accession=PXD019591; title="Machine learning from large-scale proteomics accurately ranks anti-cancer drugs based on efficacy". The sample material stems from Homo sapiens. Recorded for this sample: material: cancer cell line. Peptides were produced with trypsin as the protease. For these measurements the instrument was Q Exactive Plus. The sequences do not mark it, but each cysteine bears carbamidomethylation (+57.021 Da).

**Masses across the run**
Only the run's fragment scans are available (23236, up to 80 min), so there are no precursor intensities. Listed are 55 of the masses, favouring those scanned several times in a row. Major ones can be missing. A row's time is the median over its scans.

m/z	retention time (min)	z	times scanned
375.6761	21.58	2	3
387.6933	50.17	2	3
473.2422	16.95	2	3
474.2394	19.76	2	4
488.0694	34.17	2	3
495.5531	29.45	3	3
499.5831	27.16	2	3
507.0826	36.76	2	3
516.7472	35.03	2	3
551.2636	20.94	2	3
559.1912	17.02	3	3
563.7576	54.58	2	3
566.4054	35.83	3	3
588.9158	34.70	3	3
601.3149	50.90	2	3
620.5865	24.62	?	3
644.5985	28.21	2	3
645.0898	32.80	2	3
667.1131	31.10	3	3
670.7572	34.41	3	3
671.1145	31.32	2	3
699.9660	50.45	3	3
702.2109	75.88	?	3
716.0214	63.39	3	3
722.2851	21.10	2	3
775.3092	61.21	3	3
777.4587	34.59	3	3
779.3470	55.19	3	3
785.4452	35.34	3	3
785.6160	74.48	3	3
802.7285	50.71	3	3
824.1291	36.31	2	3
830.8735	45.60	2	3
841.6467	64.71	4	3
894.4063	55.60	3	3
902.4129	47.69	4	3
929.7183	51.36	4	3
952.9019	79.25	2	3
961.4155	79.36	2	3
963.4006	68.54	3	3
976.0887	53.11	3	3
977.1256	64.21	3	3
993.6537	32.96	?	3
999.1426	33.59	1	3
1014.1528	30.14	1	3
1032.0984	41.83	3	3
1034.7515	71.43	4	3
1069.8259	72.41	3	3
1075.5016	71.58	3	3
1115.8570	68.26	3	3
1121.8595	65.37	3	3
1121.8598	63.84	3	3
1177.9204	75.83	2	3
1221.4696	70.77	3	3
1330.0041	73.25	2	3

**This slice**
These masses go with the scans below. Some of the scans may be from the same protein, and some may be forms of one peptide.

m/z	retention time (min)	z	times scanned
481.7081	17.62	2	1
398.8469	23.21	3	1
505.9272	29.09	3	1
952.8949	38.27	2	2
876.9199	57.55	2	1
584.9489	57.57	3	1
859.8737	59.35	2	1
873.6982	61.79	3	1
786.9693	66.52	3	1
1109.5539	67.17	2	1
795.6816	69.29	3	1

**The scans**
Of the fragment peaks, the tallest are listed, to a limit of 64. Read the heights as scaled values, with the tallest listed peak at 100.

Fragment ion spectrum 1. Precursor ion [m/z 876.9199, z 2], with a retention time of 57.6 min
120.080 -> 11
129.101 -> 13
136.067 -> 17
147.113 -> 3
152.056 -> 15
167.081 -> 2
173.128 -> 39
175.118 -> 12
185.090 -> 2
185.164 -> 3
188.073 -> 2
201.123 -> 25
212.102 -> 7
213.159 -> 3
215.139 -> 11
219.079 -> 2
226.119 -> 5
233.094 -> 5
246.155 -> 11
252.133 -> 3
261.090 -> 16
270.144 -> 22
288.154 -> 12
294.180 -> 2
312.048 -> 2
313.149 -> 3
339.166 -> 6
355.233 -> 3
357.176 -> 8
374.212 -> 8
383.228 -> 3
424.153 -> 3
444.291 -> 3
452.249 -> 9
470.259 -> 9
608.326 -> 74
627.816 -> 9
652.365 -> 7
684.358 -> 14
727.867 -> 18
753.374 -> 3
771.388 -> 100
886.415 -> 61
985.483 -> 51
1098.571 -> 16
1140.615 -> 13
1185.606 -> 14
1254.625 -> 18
Likeliest peptide: TVSLS(ph)SLVDYPHQAR - 98%
Source protein: Rho GTPase-activating protein 45 (ARHGAP45, Q92619)
Fragment assignments:
mz,ion
771.388,y6
608.326,y5
886.415,y7
985.483,y8
173.128,a2
201.123,b2
270.144,b3-H2O
1254.625,y11-H3PO4
727.867,y13-H3PO4++
1098.571,y9
1185.606,y10
684.358,y12-H3PO4++
288.154,b3
175.118,y1
246.155,y2
470.259,b5-H3PO4
627.816,y11-H3PO4++
374.212,y3
383.228,b4-H2O
185.164,int LV-CO
213.159,int LV

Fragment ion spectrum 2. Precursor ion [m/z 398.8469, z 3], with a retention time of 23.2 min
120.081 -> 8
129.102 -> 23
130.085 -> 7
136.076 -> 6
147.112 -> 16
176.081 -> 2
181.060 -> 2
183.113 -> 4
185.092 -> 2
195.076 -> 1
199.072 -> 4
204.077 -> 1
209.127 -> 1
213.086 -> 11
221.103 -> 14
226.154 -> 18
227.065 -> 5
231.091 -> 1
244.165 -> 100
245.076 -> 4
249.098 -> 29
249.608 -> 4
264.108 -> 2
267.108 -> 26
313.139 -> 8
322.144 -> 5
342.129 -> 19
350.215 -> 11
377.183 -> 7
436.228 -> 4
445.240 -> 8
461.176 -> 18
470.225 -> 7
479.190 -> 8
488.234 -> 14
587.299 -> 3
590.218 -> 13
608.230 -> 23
Likeliest peptide: EHPDEVEDPK - 99%
Source protein: Small acidic protein (SMAP, O00193)
Fragment assignments:
mz,ion
244.165,y2
249.098,b2-H2O
267.108,b2
129.102,y1-H2O
608.230,b5
342.129,int PDE
461.176,b4-H2O
226.154,y2-H2O
147.112,y1
488.234,y4
590.218,b5-H2O
213.086,int PD
479.190,b4
130.085,y1-NH3
470.225,y4-H2O
227.065,int DE-H2O
245.076,int DE
587.299,y5
185.092,int PD-CO
231.091,b4-H2O++

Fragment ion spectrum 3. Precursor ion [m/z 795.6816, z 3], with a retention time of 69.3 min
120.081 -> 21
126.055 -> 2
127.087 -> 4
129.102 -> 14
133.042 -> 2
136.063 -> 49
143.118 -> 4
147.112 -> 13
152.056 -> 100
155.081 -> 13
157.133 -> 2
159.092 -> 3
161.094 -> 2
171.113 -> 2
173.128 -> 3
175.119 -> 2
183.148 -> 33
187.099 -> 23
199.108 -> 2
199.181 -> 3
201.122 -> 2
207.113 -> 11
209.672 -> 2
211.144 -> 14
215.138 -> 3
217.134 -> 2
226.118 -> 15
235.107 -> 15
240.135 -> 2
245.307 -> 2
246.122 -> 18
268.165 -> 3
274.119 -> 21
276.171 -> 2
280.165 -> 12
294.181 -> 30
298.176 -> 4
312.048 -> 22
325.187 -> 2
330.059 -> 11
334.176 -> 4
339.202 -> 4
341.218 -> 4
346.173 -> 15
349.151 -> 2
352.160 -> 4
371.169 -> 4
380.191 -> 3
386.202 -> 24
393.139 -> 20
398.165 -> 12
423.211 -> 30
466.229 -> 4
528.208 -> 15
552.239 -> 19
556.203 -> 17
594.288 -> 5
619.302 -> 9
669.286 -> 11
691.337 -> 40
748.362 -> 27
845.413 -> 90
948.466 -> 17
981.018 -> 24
Likeliest peptide: SWPLS(ph)ISDSDSGLDPGPGAGDFK - 35%; SWPLSISDSDS(ph)GLDPGPGAGDFK - 25%; SWPLSIS(ph)DSDSGLDPGPGAGDFK - 15%; SWPLSISDS(ph)DSGLDPGPGAGDFK - 15%
Positional isomers that this scan does not fully resolve.
Source protein: Rho GTPase-activating protein 45 (ARHGAP45, Q92619)
Fragment assignments (best match):
mz,ion
845.413,y9
691.337,y7
294.181,y2
423.211,y9++
748.362,y8
120.081,immonium F
274.119,b2
246.122,a2
346.173,y7++
226.118,int PGA
129.102,y1-H2O
147.112,y1
398.165,int PGAGD
594.288,y6
466.229,y4
371.169,b3
380.191,int PGPGA
159.092,immonium W
276.171,y2-H2O

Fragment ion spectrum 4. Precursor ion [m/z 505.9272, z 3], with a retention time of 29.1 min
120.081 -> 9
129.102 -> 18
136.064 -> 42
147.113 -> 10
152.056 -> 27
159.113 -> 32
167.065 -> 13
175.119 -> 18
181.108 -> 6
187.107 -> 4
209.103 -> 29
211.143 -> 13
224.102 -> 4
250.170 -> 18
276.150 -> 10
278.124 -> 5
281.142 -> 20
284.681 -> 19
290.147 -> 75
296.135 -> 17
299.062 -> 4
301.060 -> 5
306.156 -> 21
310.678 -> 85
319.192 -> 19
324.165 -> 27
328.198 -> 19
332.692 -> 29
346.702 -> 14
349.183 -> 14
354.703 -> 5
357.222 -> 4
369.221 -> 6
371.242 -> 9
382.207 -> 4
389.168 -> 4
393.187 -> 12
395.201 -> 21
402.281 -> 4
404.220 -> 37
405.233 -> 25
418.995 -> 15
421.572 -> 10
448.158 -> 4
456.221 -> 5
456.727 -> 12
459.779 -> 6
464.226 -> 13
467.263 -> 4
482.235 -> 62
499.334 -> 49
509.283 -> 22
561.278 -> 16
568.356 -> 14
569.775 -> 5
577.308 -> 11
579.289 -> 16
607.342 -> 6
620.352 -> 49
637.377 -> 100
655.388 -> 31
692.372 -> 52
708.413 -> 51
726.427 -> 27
Likeliest peptide: SVHASPLASS(ph)PVRK - 98%
Source protein: E3 SUMO-protein ligase RanBP2 (RANBP2, P49792) (or a close relative)
Fragment assignments:
mz,ion
290.147,b6++
482.235,b5
692.372,b7
499.334,y4
159.113,a2
655.388,y6-H3PO4
209.103,int HA
726.427,y7-H3PO4
324.165,b3
395.201,b4
306.156,b3-H2O
281.142,b6-H2O++
284.681,y5-H3PO4++
328.198,y6-H3PO4++
129.102,y1-H2O
250.170,y4++
296.135,int HAS
561.278,b6-H2O
579.289,b6
568.356,y5-H3PO4
211.143,int PL
464.226,b5-H2O
393.187,int HASP
147.113,y1
181.108,int HA-CO
278.124,int HAS-H2O
402.281,y3
187.107,b2
382.207,b8++

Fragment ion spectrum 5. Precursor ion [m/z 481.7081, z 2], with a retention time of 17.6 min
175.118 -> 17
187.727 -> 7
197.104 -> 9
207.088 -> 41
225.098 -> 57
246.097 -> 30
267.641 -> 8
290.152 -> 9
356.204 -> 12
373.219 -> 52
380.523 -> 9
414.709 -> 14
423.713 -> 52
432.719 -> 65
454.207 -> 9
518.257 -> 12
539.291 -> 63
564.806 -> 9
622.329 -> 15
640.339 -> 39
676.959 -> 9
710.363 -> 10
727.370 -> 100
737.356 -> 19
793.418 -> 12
Likeliest peptide: HSTPS(ph)PTR - 95%
Source protein: E3 SUMO-protein ligase RanBP2 (RANBP2, P49792)
Fragment assignments:
mz,ion
727.370,y7-H3PO4
432.719,precursor-H3PO4++
539.291,y5-H3PO4
225.098,b2
373.219,y3
207.088,b2-H2O
640.339,y6-H3PO4
175.118,y1
197.104,a2

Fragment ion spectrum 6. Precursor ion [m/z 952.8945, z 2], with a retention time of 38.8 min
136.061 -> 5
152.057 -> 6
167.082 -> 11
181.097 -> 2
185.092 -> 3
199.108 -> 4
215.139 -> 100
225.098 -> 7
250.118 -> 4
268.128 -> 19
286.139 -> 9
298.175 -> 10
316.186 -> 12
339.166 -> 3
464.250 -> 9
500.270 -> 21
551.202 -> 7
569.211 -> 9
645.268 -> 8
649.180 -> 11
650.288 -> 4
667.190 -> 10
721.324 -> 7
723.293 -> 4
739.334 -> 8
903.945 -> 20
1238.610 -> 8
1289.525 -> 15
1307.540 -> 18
Likeliest peptide: SHMS(ph)GSPGPGGSNTAPSTPV - 45%; SHMSGS(ph)PGPGGSNTAPSTPV - 40%
Positional isomers that this scan does not fully resolve.
Source protein: Extended synaptotagmin-2 (ESYT2, A0FGR8)
Fragment assignments (best match):
mz,ion
215.139,y2
500.270,y5
268.128,int PST-H2O
1307.540,b15-H3PO4
316.186,y3
649.180,b6-H2O
167.082,int SP-H2O
298.175,y3-H2O
667.190,b6
286.139,int PST
569.211,b6-H3PO4
1238.610,y14
225.098,b2
199.108,int TP
723.293,b8-H3PO4
185.092,int SP
339.166,int SPGP
181.097,int TP-H2O

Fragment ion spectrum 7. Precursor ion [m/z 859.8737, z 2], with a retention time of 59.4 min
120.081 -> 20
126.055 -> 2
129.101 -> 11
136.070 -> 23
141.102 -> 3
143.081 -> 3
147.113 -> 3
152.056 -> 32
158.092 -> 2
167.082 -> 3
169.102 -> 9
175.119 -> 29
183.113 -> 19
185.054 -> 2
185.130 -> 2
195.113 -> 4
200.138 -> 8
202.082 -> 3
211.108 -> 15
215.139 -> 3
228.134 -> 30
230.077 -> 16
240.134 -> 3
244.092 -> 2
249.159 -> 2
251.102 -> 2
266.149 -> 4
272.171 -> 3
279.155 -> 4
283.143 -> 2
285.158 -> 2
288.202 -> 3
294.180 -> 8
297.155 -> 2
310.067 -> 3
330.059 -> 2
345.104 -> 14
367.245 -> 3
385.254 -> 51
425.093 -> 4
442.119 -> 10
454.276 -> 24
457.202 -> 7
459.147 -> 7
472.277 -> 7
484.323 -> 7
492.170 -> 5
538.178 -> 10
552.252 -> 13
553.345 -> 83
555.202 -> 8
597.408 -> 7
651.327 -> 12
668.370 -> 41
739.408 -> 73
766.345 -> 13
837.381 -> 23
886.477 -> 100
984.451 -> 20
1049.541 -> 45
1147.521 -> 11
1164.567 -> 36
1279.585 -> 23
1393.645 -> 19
Likeliest peptide: LNNDDYFADVS(ph)PLR - 99%
Source protein: Lysine-rich nucleolar protein 1 (KNOP1, Q1ED39)
Fragment assignments:
mz,ion
886.477,y8-H3PO4
553.345,y5-H3PO4
739.408,y7-H3PO4
385.254,y3
1049.541,y9-H3PO4
668.370,y6-H3PO4
1164.567,y10-H3PO4
228.134,b2
175.119,y1
454.276,y4-H3PO4
837.381,y7
1279.585,y11-H3PO4
984.451,y8
120.081,immonium F
1393.645,y12-H3PO4
230.077,int ND
211.108,b2-NH3
345.104,int NDD
766.345,y6
552.252,y4
651.327,y5
1147.521,y9
555.202,b5-NH3
200.138,a2
459.147,int NNDD
457.202,b4
202.082,int ND-CO
288.202,y2
367.245,y3-H2O
158.092,y1-NH3

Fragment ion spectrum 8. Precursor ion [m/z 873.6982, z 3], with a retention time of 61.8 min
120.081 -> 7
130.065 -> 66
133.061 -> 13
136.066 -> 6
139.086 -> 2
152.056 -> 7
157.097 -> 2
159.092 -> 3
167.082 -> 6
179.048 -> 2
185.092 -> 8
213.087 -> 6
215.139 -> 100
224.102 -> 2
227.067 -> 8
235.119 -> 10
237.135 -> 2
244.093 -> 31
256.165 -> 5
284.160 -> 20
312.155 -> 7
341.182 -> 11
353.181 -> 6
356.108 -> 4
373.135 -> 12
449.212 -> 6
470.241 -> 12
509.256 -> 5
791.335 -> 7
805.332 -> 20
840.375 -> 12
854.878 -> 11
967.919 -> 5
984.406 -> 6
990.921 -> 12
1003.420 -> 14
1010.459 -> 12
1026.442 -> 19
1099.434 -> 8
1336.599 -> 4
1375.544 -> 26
Likeliest peptide: DQEPDVHYDFEPHVSANAWS(ph)PV - 99%
Source protein: Rho GTPase-activating protein 45 (ARHGAP45, Q92619)
Fragment assignments:
mz,ion
215.139,y2
244.093,b2
1375.544,b11
284.160,y3-H3PO4
805.332,b13++
1026.442,b18++
373.135,b3
990.921,b17++
470.241,y4-H3PO4
235.119,int PH
1099.434,b9
185.092,int PD-CO
227.067,b2-NH3
312.155,int PDV
120.081,immonium F
984.406,b8
449.212,int PDVH
213.087,int PD
356.108,b3-NH3
159.092,immonium W
237.135,int VH

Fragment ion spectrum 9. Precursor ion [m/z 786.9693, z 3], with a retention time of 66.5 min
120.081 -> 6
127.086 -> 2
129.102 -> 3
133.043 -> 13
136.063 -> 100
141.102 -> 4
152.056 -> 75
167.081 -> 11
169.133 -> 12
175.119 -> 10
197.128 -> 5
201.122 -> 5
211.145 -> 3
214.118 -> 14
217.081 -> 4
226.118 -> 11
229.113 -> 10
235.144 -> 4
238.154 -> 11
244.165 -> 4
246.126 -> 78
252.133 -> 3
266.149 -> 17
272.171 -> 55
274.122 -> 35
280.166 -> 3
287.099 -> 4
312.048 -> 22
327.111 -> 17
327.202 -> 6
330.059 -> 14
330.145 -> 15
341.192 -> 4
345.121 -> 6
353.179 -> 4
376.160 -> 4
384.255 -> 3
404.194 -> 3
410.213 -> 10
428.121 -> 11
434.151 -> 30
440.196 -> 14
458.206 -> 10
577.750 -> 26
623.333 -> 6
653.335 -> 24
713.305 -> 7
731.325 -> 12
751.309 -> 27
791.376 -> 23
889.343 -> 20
Likeliest peptide: CICPSLPYS(ph)PVSS(ph)PQSS(ph)PR - 35%; CICPSLPYS(ph)PVS(ph)SPQSS(ph)PR - 15%; CICPSLPYSPVS(ph)S(ph)PQSS(ph)PR - 10%; CICPSLPY(ph)SPVSS(ph)PQSS(ph)PR - 5%
Positional isomers that this scan does not fully resolve.
Source protein: Calcium/calmodulin-dependent protein kinase kinase 2 (CAMKK2, Q96RR4), if the peptide is right
Fragment assignments (best match):
mz,ion
246.126,a2
272.171,y2
274.122,b2
434.151,b3
751.309,y6
653.335,y6-H3PO4
327.111,int CPS-H2O
133.043,a1
731.325,b6
428.121,int PYS(ph)
458.206,int ICPS
175.119,y1
713.305,b6-H2O
345.121,int CPS
341.192,y3-H3PO4
376.160,y6++

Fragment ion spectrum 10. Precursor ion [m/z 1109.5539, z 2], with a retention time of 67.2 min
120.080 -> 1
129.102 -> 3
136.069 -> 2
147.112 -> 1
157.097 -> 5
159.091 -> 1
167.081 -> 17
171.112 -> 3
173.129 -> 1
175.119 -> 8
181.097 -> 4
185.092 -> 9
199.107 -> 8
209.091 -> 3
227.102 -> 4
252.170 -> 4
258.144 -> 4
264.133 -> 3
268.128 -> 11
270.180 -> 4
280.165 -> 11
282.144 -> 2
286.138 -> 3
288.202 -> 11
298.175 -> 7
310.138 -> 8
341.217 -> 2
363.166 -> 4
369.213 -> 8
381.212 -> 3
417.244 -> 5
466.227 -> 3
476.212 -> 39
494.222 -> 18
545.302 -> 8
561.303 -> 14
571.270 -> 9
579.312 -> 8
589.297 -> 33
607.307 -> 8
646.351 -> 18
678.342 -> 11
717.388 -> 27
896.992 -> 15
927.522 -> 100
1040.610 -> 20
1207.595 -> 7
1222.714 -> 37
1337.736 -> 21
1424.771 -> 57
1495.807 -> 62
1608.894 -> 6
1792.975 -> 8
Likeliest peptide: EPTPSIASDIS(ph)LPIATQELR - 99%
Source protein: Extended synaptotagmin-2 (ESYT2, A0FGR8)
Fragment assignments:
mz,ion
927.522,y8
1495.807,y14-H3PO4
1424.771,y13-H3PO4
1222.714,y11-H3PO4
717.388,y6
1337.736,y12-H3PO4
1040.610,y9
494.222,b5-H2O
646.351,y5
167.081,int PS-H2O
896.992,y17-H3PO4++
268.128,int TPS-H2O
288.202,y2
280.165,int PSI-H2O
678.342,b7-H2O
571.270,int PSIASD
185.092,int PS
369.213,int PSIA
310.138,b3-H2O
545.302,y4
1792.975,y17-H3PO4
175.119,y1
607.307,b6-H2O
199.107,a2
298.175,int PSI
1207.595,y10
1608.894,y15-H3PO4
157.097,int PS-CO
417.244,y3
227.102,b2
286.138,int TPS
209.091,b2-H2O

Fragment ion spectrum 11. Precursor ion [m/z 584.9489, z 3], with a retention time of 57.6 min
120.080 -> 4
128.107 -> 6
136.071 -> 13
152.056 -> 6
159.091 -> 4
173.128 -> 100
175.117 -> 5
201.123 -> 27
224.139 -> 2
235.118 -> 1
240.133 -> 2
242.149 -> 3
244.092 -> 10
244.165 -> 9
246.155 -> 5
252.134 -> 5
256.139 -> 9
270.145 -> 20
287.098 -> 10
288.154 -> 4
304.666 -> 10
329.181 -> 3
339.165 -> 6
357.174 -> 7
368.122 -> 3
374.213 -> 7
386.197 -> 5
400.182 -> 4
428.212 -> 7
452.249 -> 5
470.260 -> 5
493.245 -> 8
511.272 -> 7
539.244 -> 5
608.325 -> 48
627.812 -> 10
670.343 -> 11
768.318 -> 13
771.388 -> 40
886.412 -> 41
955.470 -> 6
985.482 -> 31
The same neutral mass as scan 1, at another charge and at about the same time. The peaks in common include that scan's b3, y1, y2, y3, y5, y6, y7 and y8.
Likeliest peptide: TVSLS(ph)SLVDYPHQAR - 70%; TVSLSS(ph)LVDYPHQAR - 25%; TVS(ph)LSSLVDYPHQAR - 5%
Positional isomers that this scan does not fully resolve.
Source protein: Rho GTPase-activating protein 45 (ARHGAP45, Q92619)
Fragment assignments (best match):
mz,ion
173.128,a2
608.325,y5
886.412,y7
771.388,y6
985.482,y8
201.123,b2
270.145,b3-H2O
627.812,y11-H3PO4++
304.666,y5++
256.139,y4++
493.245,y8++
511.272,y4
374.213,y3
470.260,b5-H3PO4
386.197,y6++
175.117,y1
246.155,y2
288.154,b3
368.122,int SLS(ph)
235.118,int PH

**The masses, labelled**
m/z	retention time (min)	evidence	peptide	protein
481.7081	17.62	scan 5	HSTPS(ph)PTR	RANBP2
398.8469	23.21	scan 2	EHPDEVEDPK	SMAP
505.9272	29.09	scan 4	SVHASPLASS(ph)PVRK	RANBP2 (or a close relative)
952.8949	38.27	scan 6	SHMS(ph)GSPGPGGSNTAPSTPV (site uncertain)	ESYT2
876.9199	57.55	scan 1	TVSLS(ph)SLVDYPHQAR	ARHGAP45
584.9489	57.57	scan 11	TVSLS(ph)SLVDYPHQAR (site uncertain)	ARHGAP45
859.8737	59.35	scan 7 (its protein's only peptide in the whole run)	LNNDDYFADVS(ph)PLR	KNOP1 (rests on one peptide)
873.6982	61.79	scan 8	DQEPDVHYDFEPHVSANAWS(ph)PV	ARHGAP45
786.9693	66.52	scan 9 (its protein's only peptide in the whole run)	CICPSLPYS(ph)PVSS(ph)PQSS(ph)PR (only a guess)	CAMKK2, if the peptide is right (rests on one peptide)
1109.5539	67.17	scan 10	EPTPSIASDIS(ph)LPIATQELR	ESYT2
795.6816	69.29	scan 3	SWPLS(ph)ISDSDSGLDPGPGAGDFK (site uncertain)	ARHGAP45

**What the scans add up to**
- Scans 1, 3, 8 and 11: 3 peptides of Rho GTPase-activating protein 45 (ARHGAP45, Q92619). These scans cover residues 550-571, 619-641 and 947-961 of its 1136 residues.
- Scans 4 and 5: 2 peptides of E3 SUMO-protein ligase RanBP2 (RANBP2, P49792). These scans cover residues 777-784 and 2242-2255 of its 3224 residues. 1 of the peptides could also come from a close relative.
- Scans 6 and 10: 2 peptides of Extended synaptotagmin-2 (ESYT2, A0FGR8). These scans cover residues 688-707 and 751-770 of its 921 residues.